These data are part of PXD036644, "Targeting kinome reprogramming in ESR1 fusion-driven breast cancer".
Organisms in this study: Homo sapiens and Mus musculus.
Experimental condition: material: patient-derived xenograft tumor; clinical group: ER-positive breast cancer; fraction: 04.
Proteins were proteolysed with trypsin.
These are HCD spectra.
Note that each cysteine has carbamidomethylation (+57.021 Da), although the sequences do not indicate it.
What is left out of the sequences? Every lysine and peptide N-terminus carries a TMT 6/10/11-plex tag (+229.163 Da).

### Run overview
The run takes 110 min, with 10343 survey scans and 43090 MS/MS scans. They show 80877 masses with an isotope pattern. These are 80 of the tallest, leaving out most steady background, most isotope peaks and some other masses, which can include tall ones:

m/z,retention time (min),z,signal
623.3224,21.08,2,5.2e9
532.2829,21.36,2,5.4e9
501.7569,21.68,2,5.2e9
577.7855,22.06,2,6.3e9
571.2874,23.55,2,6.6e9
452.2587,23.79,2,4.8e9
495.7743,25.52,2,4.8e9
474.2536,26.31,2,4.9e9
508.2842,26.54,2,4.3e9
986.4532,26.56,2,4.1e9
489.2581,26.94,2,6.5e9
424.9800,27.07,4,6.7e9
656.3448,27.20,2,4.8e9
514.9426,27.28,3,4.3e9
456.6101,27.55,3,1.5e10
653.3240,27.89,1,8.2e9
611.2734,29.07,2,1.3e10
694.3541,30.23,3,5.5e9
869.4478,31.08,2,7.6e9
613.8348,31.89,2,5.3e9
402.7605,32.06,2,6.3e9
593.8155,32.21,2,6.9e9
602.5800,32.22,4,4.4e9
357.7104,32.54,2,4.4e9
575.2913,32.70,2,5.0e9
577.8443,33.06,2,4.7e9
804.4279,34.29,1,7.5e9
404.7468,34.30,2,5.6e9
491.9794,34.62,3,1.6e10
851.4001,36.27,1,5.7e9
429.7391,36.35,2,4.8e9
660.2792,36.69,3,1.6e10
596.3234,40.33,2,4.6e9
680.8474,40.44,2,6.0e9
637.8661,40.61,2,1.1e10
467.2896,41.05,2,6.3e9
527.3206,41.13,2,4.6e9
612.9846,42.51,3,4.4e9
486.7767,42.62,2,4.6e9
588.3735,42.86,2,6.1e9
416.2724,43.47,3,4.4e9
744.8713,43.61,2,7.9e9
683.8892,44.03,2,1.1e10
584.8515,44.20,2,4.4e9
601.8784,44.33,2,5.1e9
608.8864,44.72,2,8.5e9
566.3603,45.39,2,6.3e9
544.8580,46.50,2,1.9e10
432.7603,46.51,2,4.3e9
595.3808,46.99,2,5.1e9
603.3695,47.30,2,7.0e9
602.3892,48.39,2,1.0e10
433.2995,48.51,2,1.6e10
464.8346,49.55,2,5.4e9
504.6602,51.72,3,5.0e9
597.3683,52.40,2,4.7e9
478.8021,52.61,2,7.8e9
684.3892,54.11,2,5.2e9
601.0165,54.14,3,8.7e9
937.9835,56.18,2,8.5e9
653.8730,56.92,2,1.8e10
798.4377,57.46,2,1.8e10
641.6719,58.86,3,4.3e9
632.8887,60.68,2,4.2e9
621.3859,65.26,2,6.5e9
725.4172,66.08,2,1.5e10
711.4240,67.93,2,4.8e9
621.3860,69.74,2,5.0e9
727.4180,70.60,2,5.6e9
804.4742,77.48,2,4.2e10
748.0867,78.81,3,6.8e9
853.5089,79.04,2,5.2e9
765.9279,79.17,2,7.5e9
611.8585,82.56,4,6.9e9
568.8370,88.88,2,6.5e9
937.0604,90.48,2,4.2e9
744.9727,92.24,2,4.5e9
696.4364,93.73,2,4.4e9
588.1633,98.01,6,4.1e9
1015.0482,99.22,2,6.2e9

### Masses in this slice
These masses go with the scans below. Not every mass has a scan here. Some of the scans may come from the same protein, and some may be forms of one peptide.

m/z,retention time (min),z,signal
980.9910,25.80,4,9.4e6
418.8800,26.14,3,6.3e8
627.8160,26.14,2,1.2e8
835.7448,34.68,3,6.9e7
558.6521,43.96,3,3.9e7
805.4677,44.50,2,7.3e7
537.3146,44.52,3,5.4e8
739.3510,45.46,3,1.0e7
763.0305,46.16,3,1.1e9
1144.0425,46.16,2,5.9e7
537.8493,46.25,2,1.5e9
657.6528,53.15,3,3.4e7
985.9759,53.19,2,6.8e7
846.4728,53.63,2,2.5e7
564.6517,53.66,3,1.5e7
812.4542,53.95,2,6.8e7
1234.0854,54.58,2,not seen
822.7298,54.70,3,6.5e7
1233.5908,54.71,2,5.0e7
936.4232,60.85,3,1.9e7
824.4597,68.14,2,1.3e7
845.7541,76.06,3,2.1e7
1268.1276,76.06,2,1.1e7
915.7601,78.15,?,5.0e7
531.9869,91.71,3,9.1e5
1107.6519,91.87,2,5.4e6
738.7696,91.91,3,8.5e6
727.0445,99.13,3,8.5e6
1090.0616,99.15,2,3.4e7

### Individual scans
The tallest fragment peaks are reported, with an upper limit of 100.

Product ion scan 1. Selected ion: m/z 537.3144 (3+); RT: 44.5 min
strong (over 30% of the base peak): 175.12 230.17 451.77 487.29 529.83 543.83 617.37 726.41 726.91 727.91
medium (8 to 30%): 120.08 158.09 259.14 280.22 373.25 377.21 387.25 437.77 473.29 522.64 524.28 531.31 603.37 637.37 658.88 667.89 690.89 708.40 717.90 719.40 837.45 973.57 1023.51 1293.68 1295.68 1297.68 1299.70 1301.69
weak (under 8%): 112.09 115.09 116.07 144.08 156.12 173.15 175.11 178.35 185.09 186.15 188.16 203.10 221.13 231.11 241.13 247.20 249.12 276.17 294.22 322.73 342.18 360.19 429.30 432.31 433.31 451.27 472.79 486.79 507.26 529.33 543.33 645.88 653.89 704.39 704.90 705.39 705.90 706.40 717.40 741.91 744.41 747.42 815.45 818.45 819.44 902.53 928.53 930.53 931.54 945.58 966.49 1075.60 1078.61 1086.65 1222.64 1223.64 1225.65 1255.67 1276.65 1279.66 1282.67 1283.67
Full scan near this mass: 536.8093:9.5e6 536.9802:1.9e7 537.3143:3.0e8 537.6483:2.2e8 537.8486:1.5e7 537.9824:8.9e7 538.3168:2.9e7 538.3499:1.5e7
Potential peptides: {"KGEEALFTTR": "99%"}
Peaks accounted for: 112.09 = imm. R-NH3, 120.08 = imm. F, 158.09 = y1-NH3, 175.11 = int. TT-CO, 175.12 = y1, 185.09 = int. TT-H2O, 203.10 = int. TT, 221.13 = int. FT-CO, 230.17 = cleaved tag, 231.11 = int. FT-H2O, 249.12 = int. FT, 259.14 = y2-NH3, 276.17 = y2, 294.22 = b1^2, 322.73 = b2^2, 360.19 = y3-NH3, 377.21 = y3, 387.25 = b3^2, 451.77 = b4^2, 487.29 = b5^2, 507.26 = y4-NH3, 524.28 = y4, 531.31 = parent-H2O^3, 543.83 = b6^2, 617.37 = b7^2, 637.37 = y5, 658.88 = b8-H2O^2, 667.89 = b8^2, 708.40 = y6, 819.44 = y7-H2O, 837.45 = y7, 902.53 = b4, 945.58 = a5, 966.49 = y8, 973.57 = b5, 1023.51 = y9, 1086.65 = b6

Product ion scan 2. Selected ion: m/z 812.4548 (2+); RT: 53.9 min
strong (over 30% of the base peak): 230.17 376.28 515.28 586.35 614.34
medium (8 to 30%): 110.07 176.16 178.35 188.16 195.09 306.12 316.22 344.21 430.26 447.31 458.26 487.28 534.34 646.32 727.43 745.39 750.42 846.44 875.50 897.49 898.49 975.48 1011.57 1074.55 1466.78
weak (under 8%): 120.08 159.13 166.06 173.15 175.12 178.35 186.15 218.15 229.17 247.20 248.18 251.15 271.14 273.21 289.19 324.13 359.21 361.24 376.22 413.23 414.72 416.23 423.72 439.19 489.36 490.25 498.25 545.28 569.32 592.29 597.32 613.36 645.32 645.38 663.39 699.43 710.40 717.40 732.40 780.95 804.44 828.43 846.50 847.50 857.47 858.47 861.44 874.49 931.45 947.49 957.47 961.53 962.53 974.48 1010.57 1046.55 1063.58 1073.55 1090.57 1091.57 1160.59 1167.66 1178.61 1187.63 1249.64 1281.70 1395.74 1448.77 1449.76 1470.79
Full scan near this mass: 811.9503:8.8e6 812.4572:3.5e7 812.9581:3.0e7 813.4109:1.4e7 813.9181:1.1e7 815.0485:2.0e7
Potential peptides: {"NNGVLFSESAK": "99%"}
Peaks accounted for: 120.08 = imm. F, 230.17 = cleaved tag, 271.14 = int. NGV, 316.22 = a1, 344.21 = b1, 376.28 = y1, 430.26 = a2, 447.31 = y2, 458.26 = b2, 487.28 = a3, 498.25 = b3-NH3, 515.28 = b3, 534.34 = y3, 586.35 = a4, 597.32 = b4-NH3, 614.34 = b4, 645.38 = y4-H2O, 663.39 = y4, 699.43 = a5, 710.40 = b5-NH3, 727.43 = b5, 750.42 = y5, 846.50 = a6, 857.47 = b6-NH3, 874.49 = b6, 897.49 = y6, 961.53 = b7, 1010.57 = y7, 1073.55 = b8-NH3, 1090.57 = b8

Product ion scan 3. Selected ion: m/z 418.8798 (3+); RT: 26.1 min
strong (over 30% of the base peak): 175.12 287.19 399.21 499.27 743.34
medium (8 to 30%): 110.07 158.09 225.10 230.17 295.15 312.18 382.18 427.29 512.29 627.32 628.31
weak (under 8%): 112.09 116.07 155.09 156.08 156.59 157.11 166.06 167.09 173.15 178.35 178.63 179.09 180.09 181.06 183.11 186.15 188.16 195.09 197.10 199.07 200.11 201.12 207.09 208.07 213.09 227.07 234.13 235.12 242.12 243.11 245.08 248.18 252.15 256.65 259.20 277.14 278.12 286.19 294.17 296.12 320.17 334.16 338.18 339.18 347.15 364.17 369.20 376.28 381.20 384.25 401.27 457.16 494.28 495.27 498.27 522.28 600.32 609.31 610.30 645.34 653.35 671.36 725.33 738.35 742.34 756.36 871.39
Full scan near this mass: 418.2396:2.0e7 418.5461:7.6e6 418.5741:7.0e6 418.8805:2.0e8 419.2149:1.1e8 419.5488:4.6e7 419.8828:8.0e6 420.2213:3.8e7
Potential peptides: {"GPDEDLSHR": "99%"}
Peaks accounted for: 110.07 = imm. H, 112.09 = imm. R-NH3, 156.59 = y2^2, 157.11 = y1-H2O, 158.09 = y1-NH3, 175.12 = y1, 183.11 = int. LS-H2O, 197.10 = int. SH-CO, 200.11 = y3^2, 201.12 = int. LS, 207.09 = int. SH-H2O, 213.09 = int. PD, 225.10 = int. SH, 227.07 = int. DE-H2O, 230.17 = cleaved tag, 245.08 = int. DE, 256.65 = y4^2, 259.20 = a1, 287.19 = b1, 294.17 = y2-H2O, 295.15 = y2-NH3, 312.18 = y2, 320.17 = int. LSH-H2O, 338.18 = int. LSH, 381.20 = y3-H2O, 382.18 = y3-NH3, 384.25 = b2, 399.21 = y3, 457.16 = int. PDED, 494.28 = y4-H2O, 495.27 = y4-NH3, 499.27 = b3, 512.29 = y4, 600.32 = a4, 609.31 = y5-H2O, 610.30 = b4-H2O, 627.32 = y5, 628.31 = b4, 725.33 = b5-H2O, 738.35 = y6-H2O, 743.34 = b5, 756.36 = y6, 871.39 = y7

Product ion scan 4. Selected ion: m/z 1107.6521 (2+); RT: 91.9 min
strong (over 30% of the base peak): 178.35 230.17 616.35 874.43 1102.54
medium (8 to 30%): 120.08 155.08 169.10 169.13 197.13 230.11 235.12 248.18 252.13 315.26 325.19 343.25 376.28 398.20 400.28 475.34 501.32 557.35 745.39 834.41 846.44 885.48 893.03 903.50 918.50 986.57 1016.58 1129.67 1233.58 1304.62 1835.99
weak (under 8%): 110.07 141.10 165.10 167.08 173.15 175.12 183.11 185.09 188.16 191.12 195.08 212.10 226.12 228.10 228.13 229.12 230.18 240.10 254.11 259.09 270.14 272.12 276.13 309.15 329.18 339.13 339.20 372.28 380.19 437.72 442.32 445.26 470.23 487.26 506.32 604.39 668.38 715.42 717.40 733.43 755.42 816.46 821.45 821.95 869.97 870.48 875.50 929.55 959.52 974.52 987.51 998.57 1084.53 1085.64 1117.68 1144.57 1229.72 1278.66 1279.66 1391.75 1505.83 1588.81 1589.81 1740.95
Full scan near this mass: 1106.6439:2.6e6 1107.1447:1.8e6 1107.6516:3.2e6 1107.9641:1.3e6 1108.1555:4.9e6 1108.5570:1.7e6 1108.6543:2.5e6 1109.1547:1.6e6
Potential peptides: {"IVDTGTSLLVGPVEEVK": "99%"}
Peaks accounted for: 230.17 = cleaved tag, 315.26 = a1, 343.25 = b1, 376.28 = y1, 442.32 = b2, 475.34 = y2, 557.35 = b3, 604.39 = y3, 715.42 = b5, 733.43 = y4, 816.46 = b6, 875.50 = a7, 885.48 = b7-H2O, 903.50 = b7, 929.55 = y6, 986.57 = y7, 998.57 = b8-H2O, 1016.58 = b8, 1085.64 = y8, 1129.67 = b9

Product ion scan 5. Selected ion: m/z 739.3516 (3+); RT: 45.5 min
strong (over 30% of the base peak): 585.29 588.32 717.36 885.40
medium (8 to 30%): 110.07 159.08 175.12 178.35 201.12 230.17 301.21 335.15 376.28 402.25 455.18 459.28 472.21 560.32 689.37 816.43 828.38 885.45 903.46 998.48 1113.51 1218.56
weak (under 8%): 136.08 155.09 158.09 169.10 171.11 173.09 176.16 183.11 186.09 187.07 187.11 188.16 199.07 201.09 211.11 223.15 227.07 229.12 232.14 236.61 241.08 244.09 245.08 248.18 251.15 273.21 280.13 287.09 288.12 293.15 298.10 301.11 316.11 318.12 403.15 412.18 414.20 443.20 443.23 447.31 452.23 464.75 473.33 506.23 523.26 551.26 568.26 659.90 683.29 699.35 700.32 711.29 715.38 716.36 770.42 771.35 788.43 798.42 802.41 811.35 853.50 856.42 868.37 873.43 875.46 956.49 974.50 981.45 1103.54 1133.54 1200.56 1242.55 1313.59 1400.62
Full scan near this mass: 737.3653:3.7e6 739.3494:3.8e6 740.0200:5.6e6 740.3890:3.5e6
Potential peptides: {"ATGEEVSAEDLGGADLHCR": "99%"}
Peaks accounted for: 110.07 = imm. H, 158.09 = y1-NH3, 159.08 = int. TG, 169.10 = int. VS-H2O, 171.11 = int. LG, 173.09 = int. AE-CO, 175.12 = y1, 186.09 = int. GGA, 187.07 = int. GE, 187.11 = int. VS, 201.09 = int. AE, 201.12 = int. EV-CO, 211.11 = int. EV-H2O, 223.15 = int. LH-CO, 227.07 = int. ED-H2O, 229.12 = int. EV, 230.17 = cleaved tag, 236.61 = y3^2, 244.09 = int. GAD, 245.08 = int. ED, 251.15 = int. LH, 273.21 = a1, 288.12 = int. TGE, 293.15 = y4^2, 298.10 = int. HC, 301.11 = int. GGAD, 301.21 = b1, 316.11 = int. GEE, 318.12 = y2-NH3, 335.15 = y2, 402.25 = b2, 403.15 = int. SAED, 443.20 = y8^2, 455.18 = y3-NH3, 459.28 = b3, 472.21 = y3, 560.32 = a4, 568.26 = y4-NH3, 585.29 = y4, 588.32 = b4, 683.29 = y5-NH3, 689.37 = a5, 699.35 = b5-H2O, 700.32 = y5, 717.36 = b5, 771.35 = y6, 788.43 = a6, 798.42 = b6-H2O, 811.35 = y7-NH3, 816.43 = b6, 828.38 = y7, 868.37 = y8-NH3, 875.46 = a7, 885.40 = y8, 885.45 = b7-H2O, 903.46 = b7, 956.49 = b8-H2O, 974.50 = b8, 981.45 = y9-NH3, 998.48 = y9, 1103.54 = b9, 1113.51 = y10, 1200.56 = b10-H2O, 1218.56 = b10, 1242.55 = y11, 1313.59 = y12, 1400.62 = y13

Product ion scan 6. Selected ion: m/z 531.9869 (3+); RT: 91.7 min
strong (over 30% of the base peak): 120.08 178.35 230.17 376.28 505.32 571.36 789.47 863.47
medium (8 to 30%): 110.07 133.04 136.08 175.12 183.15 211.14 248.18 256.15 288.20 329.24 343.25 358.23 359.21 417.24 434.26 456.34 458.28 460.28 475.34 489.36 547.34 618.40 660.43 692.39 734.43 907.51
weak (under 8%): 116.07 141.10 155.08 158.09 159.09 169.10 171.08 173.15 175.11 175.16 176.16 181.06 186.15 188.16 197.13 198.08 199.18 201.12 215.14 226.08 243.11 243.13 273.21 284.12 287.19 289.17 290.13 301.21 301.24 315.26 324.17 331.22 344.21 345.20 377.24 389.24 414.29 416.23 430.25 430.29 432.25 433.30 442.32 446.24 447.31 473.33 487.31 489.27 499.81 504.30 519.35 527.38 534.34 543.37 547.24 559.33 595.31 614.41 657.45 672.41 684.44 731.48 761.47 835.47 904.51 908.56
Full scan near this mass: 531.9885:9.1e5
Potential peptides: {"EVLYELIEK": "99%"}
Peaks accounted for: 136.08 = imm. Y, 230.17 = cleaved tag, 331.22 = a1, 359.21 = b1, 376.28 = y1, 430.29 = a2, 458.28 = b2, 487.31 = y2-H2O, 505.32 = y2, 543.37 = a3, 571.36 = b3, 618.40 = y3, 731.48 = y4, 734.43 = b4, 835.47 = a5, 863.47 = b5

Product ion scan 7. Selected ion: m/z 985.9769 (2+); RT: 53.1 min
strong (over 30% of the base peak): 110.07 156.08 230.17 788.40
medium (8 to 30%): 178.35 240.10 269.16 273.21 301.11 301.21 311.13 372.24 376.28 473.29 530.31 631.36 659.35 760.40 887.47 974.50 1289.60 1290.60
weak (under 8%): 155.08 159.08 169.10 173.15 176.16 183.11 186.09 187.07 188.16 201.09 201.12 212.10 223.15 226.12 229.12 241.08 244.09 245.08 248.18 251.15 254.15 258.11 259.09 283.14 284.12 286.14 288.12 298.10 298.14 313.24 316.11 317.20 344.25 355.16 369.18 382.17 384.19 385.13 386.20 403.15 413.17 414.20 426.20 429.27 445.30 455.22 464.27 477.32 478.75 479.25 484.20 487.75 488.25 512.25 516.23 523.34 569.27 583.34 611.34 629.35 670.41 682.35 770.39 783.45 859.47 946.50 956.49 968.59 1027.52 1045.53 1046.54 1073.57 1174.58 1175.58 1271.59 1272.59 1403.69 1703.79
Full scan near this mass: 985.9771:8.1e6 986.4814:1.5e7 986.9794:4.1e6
Potential peptides: {"AATGEEVSAEDLGGADLH": "99%"}
Peaks accounted for: 110.07 = imm. H, 156.08 = y1, 159.08 = int. TG, 186.09 = int. GGA, 187.07 = int. GE, 201.09 = int. AE, 201.12 = int. EV-CO, 229.12 = int. EV, 230.17 = cleaved tag, 241.08 = int. EE-H2O, 244.09 = int. GAD, 245.08 = int. ED, 251.15 = y2-H2O, 259.09 = int. EE, 269.16 = y2, 273.21 = a1, 286.14 = int. DLG, 288.12 = int. TGE, 298.10 = int. GEE-H2O, 301.11 = int. GGAD, 301.21 = b1, 316.11 = int. GEE, 344.25 = a2, 372.24 = b2, 384.19 = y3, 403.15 = int. SAED, 445.30 = a3, 455.22 = y4, 473.29 = b3, 512.25 = y5, 530.31 = b4, 569.27 = y6, 631.36 = a5, 659.35 = b5, 682.35 = y7, 760.40 = a6, 770.39 = b6-H2O, 788.40 = b6, 859.47 = a7, 887.47 = b7, 946.50 = a8, 956.49 = b8-H2O, 974.50 = b8, 1027.52 = b9-H2O, 1045.53 = b9, 1046.54 = b9+i, 1174.58 = b10, 1271.59 = b11-H2O, 1289.60 = b11, 1290.60 = b11+i

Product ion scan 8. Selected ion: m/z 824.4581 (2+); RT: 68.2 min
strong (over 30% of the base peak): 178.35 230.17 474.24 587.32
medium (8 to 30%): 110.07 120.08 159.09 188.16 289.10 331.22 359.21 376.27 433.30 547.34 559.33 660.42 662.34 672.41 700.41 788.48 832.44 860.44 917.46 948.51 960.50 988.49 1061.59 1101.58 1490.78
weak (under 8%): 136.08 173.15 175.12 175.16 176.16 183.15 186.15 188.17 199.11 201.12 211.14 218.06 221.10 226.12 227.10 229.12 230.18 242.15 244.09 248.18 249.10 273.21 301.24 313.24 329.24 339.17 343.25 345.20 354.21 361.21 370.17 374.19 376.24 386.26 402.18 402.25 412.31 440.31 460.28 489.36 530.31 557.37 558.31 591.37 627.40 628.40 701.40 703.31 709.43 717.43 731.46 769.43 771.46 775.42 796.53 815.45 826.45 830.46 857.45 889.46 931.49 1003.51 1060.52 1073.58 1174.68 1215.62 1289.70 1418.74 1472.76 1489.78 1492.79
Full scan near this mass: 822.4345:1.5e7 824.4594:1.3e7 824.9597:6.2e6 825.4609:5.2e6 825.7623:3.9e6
Potential peptides: {"EDLLCGAINGK": "99%"}
Peaks accounted for: 201.12 = int. DL-CO, 218.06 = int. CG, 229.12 = int. DL, 230.17 = cleaved tag, 242.15 = int. GAI, 289.10 = int. CGA, 331.22 = a1, 359.21 = b1, 376.27 = y1, 402.18 = int. LCGA, 433.30 = y2, 474.24 = b2, 530.31 = y3-NH3, 547.34 = y3, 559.33 = a3, 587.32 = b3, 660.42 = y4, 672.41 = a4, 700.41 = b4, 731.46 = y5, 771.46 = y6-NH3, 788.48 = y6, 815.45 = parent-H2O^2, 832.44 = a5, 860.44 = b5, 889.46 = a6, 917.46 = b6, 931.49 = y7-NH3, 948.51 = y7, 960.50 = a7, 988.49 = b7, 1061.59 = y8, 1073.58 = a8, 1101.58 = b8, 1174.68 = y9, 1215.62 = b9, 1289.70 = y10

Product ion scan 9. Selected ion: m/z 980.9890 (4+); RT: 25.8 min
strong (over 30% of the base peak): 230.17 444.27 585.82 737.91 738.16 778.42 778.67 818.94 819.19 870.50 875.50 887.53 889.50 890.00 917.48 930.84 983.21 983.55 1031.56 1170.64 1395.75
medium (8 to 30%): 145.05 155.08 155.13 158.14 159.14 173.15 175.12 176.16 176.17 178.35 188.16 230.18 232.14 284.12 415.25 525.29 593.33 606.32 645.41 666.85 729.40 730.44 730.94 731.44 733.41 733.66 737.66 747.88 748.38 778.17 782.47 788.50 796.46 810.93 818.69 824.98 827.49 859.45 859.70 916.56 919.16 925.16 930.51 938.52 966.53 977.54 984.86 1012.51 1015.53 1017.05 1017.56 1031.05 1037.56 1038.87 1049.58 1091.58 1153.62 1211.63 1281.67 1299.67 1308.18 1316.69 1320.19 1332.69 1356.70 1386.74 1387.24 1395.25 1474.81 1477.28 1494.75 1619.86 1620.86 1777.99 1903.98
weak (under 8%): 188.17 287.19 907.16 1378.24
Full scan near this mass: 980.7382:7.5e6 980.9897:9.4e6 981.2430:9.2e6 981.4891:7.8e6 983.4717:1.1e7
Potential peptides: none found

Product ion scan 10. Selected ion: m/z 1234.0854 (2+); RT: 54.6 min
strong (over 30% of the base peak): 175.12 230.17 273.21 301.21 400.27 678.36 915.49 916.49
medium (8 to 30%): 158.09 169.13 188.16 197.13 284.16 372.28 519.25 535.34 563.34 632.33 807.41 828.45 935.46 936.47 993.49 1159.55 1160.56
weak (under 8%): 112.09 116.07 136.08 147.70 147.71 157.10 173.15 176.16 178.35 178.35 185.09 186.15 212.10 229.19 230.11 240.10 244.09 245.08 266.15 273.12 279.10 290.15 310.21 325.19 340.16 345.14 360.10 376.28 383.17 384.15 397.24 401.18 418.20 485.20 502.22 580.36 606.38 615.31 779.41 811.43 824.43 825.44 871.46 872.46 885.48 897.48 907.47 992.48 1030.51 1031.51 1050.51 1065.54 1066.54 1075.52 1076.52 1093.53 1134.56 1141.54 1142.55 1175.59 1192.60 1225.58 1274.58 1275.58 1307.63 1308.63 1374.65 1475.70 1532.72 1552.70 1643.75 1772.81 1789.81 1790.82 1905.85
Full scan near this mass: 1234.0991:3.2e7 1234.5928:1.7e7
Potential peptides: unknown

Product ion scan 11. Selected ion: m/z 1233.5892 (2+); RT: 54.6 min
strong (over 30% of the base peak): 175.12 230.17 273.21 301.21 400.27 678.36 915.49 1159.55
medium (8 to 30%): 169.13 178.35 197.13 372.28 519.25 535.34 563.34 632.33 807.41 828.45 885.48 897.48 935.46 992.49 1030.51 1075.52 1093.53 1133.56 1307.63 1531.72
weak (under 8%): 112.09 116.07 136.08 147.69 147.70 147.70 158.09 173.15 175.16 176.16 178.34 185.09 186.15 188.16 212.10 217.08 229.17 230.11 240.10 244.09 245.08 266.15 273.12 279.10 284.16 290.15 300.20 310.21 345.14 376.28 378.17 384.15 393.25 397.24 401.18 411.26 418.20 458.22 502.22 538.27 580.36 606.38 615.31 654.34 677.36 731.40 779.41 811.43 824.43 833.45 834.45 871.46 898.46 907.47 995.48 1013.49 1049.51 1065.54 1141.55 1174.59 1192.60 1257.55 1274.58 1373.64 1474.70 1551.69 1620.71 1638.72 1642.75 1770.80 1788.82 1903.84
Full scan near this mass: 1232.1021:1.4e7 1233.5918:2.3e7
Potential peptides: {"AVYDEQGTVDEDSPVLTQDR": "99%"}
Peaks accounted for: 112.09 = imm. R-NH3, 136.08 = imm. Y, 158.09 = y1-NH3, 169.13 = int. PV-CO, 175.12 = y1, 185.09 = int. SP, 197.13 = int. PV, 212.10 = int. TQ-H2O, 217.08 = int. DE-CO, 230.11 = int. TQ, 230.17 = cleaved tag, 244.09 = int. QD, 245.08 = int. DE, 266.15 = int. SPV-H2O, 273.12 = y2-NH3, 273.21 = a1, 279.10 = int. YD, 284.16 = int. SPV, 290.15 = y2, 301.21 = b1, 310.21 = int. PVL, 345.14 = int. TQD, 372.28 = a2, 378.17 = int. VYD, 397.24 = int. SPVL, 400.27 = b2, 401.18 = y3-NH3, 411.26 = int. PVLT, 418.20 = y3, 458.22 = int. LTQD, 502.22 = y4-NH3, 519.25 = y4, 535.34 = a3, 563.34 = b3, 615.31 = y5-NH3, 632.33 = y5, 654.34 = int. PVLTQD, 678.36 = b4, 731.40 = y6, 779.41 = a5, 807.41 = b5, 811.43 = y7-NH3, 828.45 = y7, 897.48 = y8-H2O, 898.46 = y8-NH3, 907.47 = a6, 915.49 = y8, 935.46 = b6, 992.49 = b7, 1013.49 = y9-NH3, 1030.51 = y9, 1065.54 = a8, 1075.52 = b8-H2O, 1093.53 = b8, 1141.55 = y10-H2O, 1159.55 = y10, 1174.59 = b9-H2O, 1192.60 = b9, 1257.55 = y11-NH3, 1274.58 = y11, 1307.63 = b10, 1373.64 = y12, 1474.70 = y13, 1531.72 = y14, 1551.69 = b12, 1620.71 = b13-H2O, 1638.72 = b13, 1642.75 = y15-NH3, 1770.80 = y16-H2O, 1788.82 = y16, 1903.84 = y17

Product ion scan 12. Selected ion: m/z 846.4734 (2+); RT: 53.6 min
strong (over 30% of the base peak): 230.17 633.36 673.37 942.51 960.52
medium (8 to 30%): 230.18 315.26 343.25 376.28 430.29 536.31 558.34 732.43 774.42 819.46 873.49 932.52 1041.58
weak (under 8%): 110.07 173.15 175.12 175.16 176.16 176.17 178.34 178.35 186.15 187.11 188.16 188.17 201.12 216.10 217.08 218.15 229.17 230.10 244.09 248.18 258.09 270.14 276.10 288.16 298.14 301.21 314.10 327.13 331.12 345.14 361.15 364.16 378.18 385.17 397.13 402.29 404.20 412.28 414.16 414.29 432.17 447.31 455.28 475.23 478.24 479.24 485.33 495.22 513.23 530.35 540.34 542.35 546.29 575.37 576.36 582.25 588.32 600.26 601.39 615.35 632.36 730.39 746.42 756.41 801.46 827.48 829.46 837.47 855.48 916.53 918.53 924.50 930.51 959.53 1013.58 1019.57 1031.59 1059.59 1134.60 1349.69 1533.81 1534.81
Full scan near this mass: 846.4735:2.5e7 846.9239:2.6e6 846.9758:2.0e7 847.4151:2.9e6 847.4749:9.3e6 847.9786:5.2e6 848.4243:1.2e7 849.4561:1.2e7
Potential peptides: {"LSQDTVSVPCK": "99%"}
Peaks accounted for: 187.11 = int. VS, 201.12 = int. TV, 216.10 = int. SQ, 217.08 = int. DT, 230.10 = int. PC-CO, 230.17 = cleaved tag, 244.09 = int. QD, 258.09 = int. PC, 270.14 = int. TVS-H2O, 288.16 = int. TVS, 315.26 = a1, 327.13 = int. QDT-H2O, 331.12 = int. SQD, 343.25 = b1, 345.14 = int. QDT, 376.28 = y1, 402.29 = a2, 412.28 = b2-H2O, 430.29 = b2, 432.17 = int. SQDT, 530.35 = a3, 536.31 = y2, 540.34 = b3-H2O, 558.34 = b3, 615.35 = y3-H2O, 633.36 = y3, 673.37 = b4, 732.43 = y4, 746.42 = a5, 756.41 = b5-H2O, 774.42 = b5, 819.46 = y5, 837.47 = parent-H2O^2, 855.48 = b6-H2O, 873.49 = b6, 918.53 = y6, 932.52 = a7, 942.51 = b7-H2O, 960.52 = b7, 1019.57 = y7, 1031.59 = a8, 1041.58 = b8-H2O, 1059.59 = b8, 1134.60 = y8, 1349.69 = y10

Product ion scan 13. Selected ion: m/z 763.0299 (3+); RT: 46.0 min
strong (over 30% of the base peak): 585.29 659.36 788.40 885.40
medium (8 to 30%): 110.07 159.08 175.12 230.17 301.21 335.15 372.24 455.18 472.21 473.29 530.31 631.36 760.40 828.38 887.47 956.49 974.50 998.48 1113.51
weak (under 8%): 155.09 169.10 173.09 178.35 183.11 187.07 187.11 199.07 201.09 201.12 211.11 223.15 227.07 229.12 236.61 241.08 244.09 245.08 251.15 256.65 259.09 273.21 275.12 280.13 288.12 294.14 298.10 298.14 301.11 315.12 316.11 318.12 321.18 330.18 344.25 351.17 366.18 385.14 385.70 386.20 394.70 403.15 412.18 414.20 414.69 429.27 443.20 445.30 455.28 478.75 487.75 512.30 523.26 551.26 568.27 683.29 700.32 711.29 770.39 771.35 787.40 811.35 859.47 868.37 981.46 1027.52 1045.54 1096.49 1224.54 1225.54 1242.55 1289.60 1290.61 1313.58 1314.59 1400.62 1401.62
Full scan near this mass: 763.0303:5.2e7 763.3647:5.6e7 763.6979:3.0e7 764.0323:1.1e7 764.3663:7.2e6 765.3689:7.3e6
Compared with scan 5, this peptide measures about 71.03 Da heavier. Recurring here: scan 5's y7, y8, y8^2, y9, y10, y11, y12 and y13. Moved by the same mass: that scan's b2 to 473.29 (b3 here), b3 to 530.31 (b4 here), b4 to 659.36 (b5 here), b5 to 788.40 (b6 here), b6 to 887.47 (b7 here).
Potential peptides: {"AATGEEVSAEDLGGADLHCR": "99%"}
Peaks accounted for: 110.07 = imm. H, 159.08 = int. TG, 169.10 = int. VS-H2O, 173.09 = int. AT, 175.12 = y1, 187.07 = int. GE, 187.11 = int. VS, 201.09 = int. AE, 201.12 = int. EV-CO, 211.11 = int. EV-H2O, 223.15 = int. LH-CO, 227.07 = int. ED-H2O, 229.12 = int. EV, 230.17 = cleaved tag, 236.61 = y3^2, 241.08 = int. EE-H2O, 244.09 = int. GAD, 245.08 = int. ED, 251.15 = int. LH, 259.09 = int. EE, 273.21 = a1, 288.12 = int. TGE, 298.10 = int. HC, 301.11 = int. GGAD, 301.21 = b1, 316.11 = int. GEE, 318.12 = y2-NH3, 335.15 = y2, 344.25 = a2, 366.18 = int. DLH, 372.24 = b2, 403.15 = int. SAED, 414.69 = y7^2, 443.20 = y8^2, 445.30 = a3, 455.18 = y3-NH3, 455.28 = b3-H2O, 472.21 = y3, 473.29 = b3, 512.30 = b4-H2O, 530.31 = b4, 568.27 = y4-NH3, 585.29 = y4, 631.36 = a5, 659.36 = b5, 683.29 = y5-NH3, 700.32 = y5, 760.40 = a6, 770.39 = b6-H2O, 771.35 = y6, 788.40 = b6, 811.35 = y7-NH3, 828.38 = y7, 859.47 = a7, 868.37 = y8-NH3, 885.40 = y8, 887.47 = b7, 956.49 = b8-H2O, 974.50 = b8, 981.46 = y9-NH3, 998.48 = y9, 1027.52 = b9-H2O, 1045.54 = b9, 1096.49 = y10-NH3, 1113.51 = y10, 1224.54 = y11-H2O, 1225.54 = y11-H2O+i, 1242.55 = y11, 1289.60 = b11, 1290.61 = b11+i, 1313.58 = y12, 1314.59 = y12+i, 1400.62 = y13, 1401.62 = y13+i

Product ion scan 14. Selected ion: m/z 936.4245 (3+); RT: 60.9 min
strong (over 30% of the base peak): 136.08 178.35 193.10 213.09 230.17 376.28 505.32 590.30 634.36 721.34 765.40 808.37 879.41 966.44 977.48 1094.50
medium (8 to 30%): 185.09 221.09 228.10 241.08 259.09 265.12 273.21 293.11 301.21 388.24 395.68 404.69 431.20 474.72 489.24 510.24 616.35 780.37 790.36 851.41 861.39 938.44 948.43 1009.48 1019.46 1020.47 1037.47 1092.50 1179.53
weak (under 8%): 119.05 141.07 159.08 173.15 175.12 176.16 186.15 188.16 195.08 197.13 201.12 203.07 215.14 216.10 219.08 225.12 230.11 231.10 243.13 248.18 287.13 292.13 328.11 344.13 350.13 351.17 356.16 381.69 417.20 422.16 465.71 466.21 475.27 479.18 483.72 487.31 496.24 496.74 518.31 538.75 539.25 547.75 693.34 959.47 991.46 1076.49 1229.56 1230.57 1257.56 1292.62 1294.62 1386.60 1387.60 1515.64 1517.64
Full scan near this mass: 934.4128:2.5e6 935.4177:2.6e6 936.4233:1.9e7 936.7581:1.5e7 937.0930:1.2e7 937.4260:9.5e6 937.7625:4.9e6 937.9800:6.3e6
Potential peptides: {"ASSDMSASAGYEEISDPDMEEK": "99%"}
Peaks accounted for: 136.08 = imm. Y, 141.07 = int. SA-H2O, 159.08 = int. SA, 185.09 = int. DP-CO, 193.10 = int. GY-CO, 201.12 = int. IS, 203.07 = int. SD, 213.09 = int. DP, 215.14 = int. EI-CO, 216.10 = int. SAG, 219.08 = int. MS, 221.09 = int. GY, 225.12 = int. EI-H2O, 230.11 = int. ASA, 230.17 = cleaved tag, 231.10 = int. EE-CO, 241.08 = int. EE-H2O, 243.13 = int. EI, 259.09 = int. EE, 265.12 = int. YE-CO, 273.21 = a1, 287.13 = int. ASAG, 292.13 = int. AGY, 293.11 = int. YE, 301.21 = b1, 328.11 = int. DPD, 344.13 = int. PDM, 350.13 = int. GYE, 376.28 = y1, 388.24 = b2, 422.16 = int. YEE, 475.27 = b3, 479.18 = int. GYEE, 487.31 = y2-H2O, 489.24 = y6^2, 505.32 = y2, 590.30 = b4, 616.35 = y3-H2O, 634.36 = y3, 693.34 = a5, 721.34 = b5, 765.40 = y4, 780.37 = a6, 790.36 = b6-H2O, 808.37 = b6, 851.41 = a7, 861.39 = b7-H2O, 879.41 = b7, 938.44 = a8, 948.43 = b8-H2O, 959.47 = y6-H2O, 966.44 = b8, 977.48 = y6, 1009.48 = a9, 1019.46 = b9-H2O, 1020.47 = b9-H2O+i, 1037.47 = b9, 1076.49 = b10-H2O, 1092.50 = y7, 1094.50 = b10, 1179.53 = y8, 1229.56 = a11, 1230.57 = a11+i, 1257.56 = b11, 1292.62 = y9, 1386.60 = b12, 1387.60 = b12+i, 1515.64 = b13

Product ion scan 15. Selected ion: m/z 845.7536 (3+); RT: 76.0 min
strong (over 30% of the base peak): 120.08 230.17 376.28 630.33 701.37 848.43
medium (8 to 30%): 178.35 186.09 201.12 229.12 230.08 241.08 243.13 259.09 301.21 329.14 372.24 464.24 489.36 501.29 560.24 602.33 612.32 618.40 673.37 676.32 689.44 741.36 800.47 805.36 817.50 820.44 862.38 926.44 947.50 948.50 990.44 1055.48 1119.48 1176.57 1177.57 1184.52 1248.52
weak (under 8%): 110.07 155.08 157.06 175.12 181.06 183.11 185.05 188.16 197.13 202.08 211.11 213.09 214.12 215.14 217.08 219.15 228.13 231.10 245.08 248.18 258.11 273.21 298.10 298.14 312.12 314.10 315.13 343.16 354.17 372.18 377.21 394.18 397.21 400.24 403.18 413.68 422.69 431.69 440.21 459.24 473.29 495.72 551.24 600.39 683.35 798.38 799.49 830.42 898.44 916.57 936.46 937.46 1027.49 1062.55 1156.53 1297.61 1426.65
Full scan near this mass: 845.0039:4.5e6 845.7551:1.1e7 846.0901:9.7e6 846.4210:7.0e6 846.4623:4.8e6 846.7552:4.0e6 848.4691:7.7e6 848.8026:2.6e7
Potential peptides: {"M(+15.99)SPDEGQEELEEVQAELK": "99%"}
Peaks accounted for: 230.17 = cleaved tag, 315.13 = int. EGQ, 329.14 = int. QAE, 354.17 = int. EEL-H2O, 372.18 = int. EEL, 376.28 = y1, 377.21 = b1, 400.24 = b2-CH4SO, 464.24 = b2, 489.36 = y2, 600.39 = y3-H2O, 612.32 = b4-CH4SO, 618.40 = y3, 676.32 = b4, 689.44 = y4, 741.36 = b5-CH4SO, 798.38 = b6-CH4SO, 799.49 = y5-H2O, 800.47 = y5-NH3, 805.36 = b5, 817.50 = y5, 862.38 = b6, 916.57 = y6, 926.44 = b7-CH4SO, 990.44 = b7, 1055.48 = b8-CH4SO, 1119.48 = b8, 1184.52 = b9-CH4SO, 1248.52 = b9, 1297.61 = b10-CH4SO, 1426.65 = b11-CH4SO

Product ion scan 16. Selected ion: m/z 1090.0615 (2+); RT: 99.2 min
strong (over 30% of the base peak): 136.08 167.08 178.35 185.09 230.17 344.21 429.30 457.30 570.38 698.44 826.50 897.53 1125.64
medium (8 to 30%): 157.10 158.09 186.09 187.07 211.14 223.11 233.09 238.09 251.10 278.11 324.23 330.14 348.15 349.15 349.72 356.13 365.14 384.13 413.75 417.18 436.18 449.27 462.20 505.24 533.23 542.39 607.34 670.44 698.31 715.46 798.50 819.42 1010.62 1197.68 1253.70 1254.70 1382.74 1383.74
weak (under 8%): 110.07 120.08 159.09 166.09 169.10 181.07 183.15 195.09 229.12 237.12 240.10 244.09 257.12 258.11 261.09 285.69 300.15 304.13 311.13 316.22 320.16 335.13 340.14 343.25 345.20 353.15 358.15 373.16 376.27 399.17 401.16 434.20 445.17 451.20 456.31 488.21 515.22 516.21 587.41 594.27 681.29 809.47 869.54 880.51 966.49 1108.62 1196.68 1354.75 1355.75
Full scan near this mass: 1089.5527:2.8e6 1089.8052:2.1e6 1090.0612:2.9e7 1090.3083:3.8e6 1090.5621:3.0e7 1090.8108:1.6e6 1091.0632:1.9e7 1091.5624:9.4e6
Potential peptides: {"NIIQQAIDAGEVPSYNAF": "99%"}
Peaks accounted for: 120.08 = imm. F, 136.08 = imm. Y, 157.10 = int. PS-CO, 158.09 = int. NA-CO, 166.09 = y1, 167.08 = int. PS-H2O, 185.09 = int. PS, 186.09 = int. NA, 187.07 = int. DA, 223.11 = int. SY-CO, 229.12 = int. ID, 230.17 = cleaved tag, 233.09 = int. SY-H2O, 237.12 = y2, 240.10 = int. AGE-H2O, 244.09 = int. DAG, 251.10 = int. SY, 257.12 = int. QQ, 258.11 = int. AGE, 278.11 = int. YN, 300.15 = int. AID, 316.22 = a1, 330.14 = int. PSY-H2O, 344.21 = b1, 348.15 = int. PSY, 349.15 = int. YNA, 365.14 = int. SYN, 429.30 = a2, 436.18 = int. SYNA, 457.30 = b2, 462.20 = int. PSYN, 533.23 = int. PSYNA, 542.39 = a3, 570.38 = b3, 670.44 = a4, 681.29 = y6-NH3, 698.31 = y6, 698.44 = b4, 798.50 = a5, 809.47 = b5-NH3, 826.50 = b5, 869.54 = a6, 880.51 = b6-NH3, 897.53 = b6, 1010.62 = b7, 1108.62 = b8-NH3, 1125.64 = b8, 1196.68 = b9, 1197.68 = b9+i, 1253.70 = b10, 1254.70 = b10+i, 1354.75 = a11, 1355.75 = a11+i, 1382.74 = b11, 1383.74 = b11+i

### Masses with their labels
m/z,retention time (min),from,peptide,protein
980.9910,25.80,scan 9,unlabelled,-
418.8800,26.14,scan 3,GPDEDLSHR,TMEM165
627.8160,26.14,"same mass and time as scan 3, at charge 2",GPDEDLSHR,TMEM165
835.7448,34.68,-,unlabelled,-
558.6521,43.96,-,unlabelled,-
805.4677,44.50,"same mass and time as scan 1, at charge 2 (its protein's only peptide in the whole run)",KGEEALFTTR,SEC62 (rests on one peptide)
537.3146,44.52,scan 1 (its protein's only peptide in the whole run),KGEEALFTTR,SEC62 (rests on one peptide)
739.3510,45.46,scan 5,ATGEEVSAEDLGGADLHCR,MCCC2
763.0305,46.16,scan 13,AATGEEVSAEDLGGADLHCR,MCCC2
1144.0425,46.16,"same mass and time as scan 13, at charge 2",AATGEEVSAEDLGGADLHCR,MCCC2
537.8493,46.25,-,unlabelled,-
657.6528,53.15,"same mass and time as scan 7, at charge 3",AATGEEVSAEDLGGADLH,MCCC2
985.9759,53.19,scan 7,AATGEEVSAEDLGGADLH,MCCC2
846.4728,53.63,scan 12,LSQDTVSVPCK,Ctsd
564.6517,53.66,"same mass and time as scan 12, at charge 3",LSQDTVSVPCK,Ctsd
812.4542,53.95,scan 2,NNGVLFSESAK,MCCC2
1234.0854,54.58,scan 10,unlabelled,-
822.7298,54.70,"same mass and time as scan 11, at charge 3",AVYDEQGTVDEDSPVLTQDR,DNAJC9
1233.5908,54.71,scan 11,AVYDEQGTVDEDSPVLTQDR,DNAJC9
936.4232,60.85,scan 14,ASSDMSASAGYEEISDPDMEEK,SH3PXD2B
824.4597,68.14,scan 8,EDLLCGAINGK,Igf2r
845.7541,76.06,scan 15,M(+15.99)SPDEGQEELEEVQAELK,TMEM165
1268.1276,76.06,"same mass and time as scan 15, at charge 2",M(+15.99)SPDEGQEELEEVQAELK,TMEM165
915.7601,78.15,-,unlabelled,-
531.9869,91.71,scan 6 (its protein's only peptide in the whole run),EVLYELIEK,TAFAZZIN (rests on one peptide)
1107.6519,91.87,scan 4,IVDTGTSLLVGPVEEVK,Ctsd
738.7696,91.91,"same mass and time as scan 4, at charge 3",IVDTGTSLLVGPVEEVK,Ctsd
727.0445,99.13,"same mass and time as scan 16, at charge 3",NIIQQAIDAGEVPSYNAF,DNAJC9
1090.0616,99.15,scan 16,NIIQQAIDAGEVPSYNAF,DNAJC9

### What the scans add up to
- Scans 2, 5, 7 and 13: 4 peptides of Methylcrotonoyl-CoA carboxylase beta chain, mitochondrial (MCCC2, Q9HCC0, Homo sapiens). These scans cover residues 249-268 and 372-382 of its 563 residues.
- Scans 3 and 15: 2 peptides of Putative divalent cation/proton antiporter TMEM165 (TMEM165, Q9HC07, Homo sapiens). These scans cover residues 34-42 and 181-198 of its 324 residues.
- Scans 4 and 12: 2 peptides of Cathepsin D (Ctsd, P18242, Mus musculus). These scans cover residues 151-161 and 291-307 of its 410 residues.
- Scans 11 and 16: 2 peptides of DnaJ homolog subfamily C member 9 (DNAJC9, Q8WXX5, Homo sapiens). These scans cover residues 76-95 and 161-178 of its 260 residues.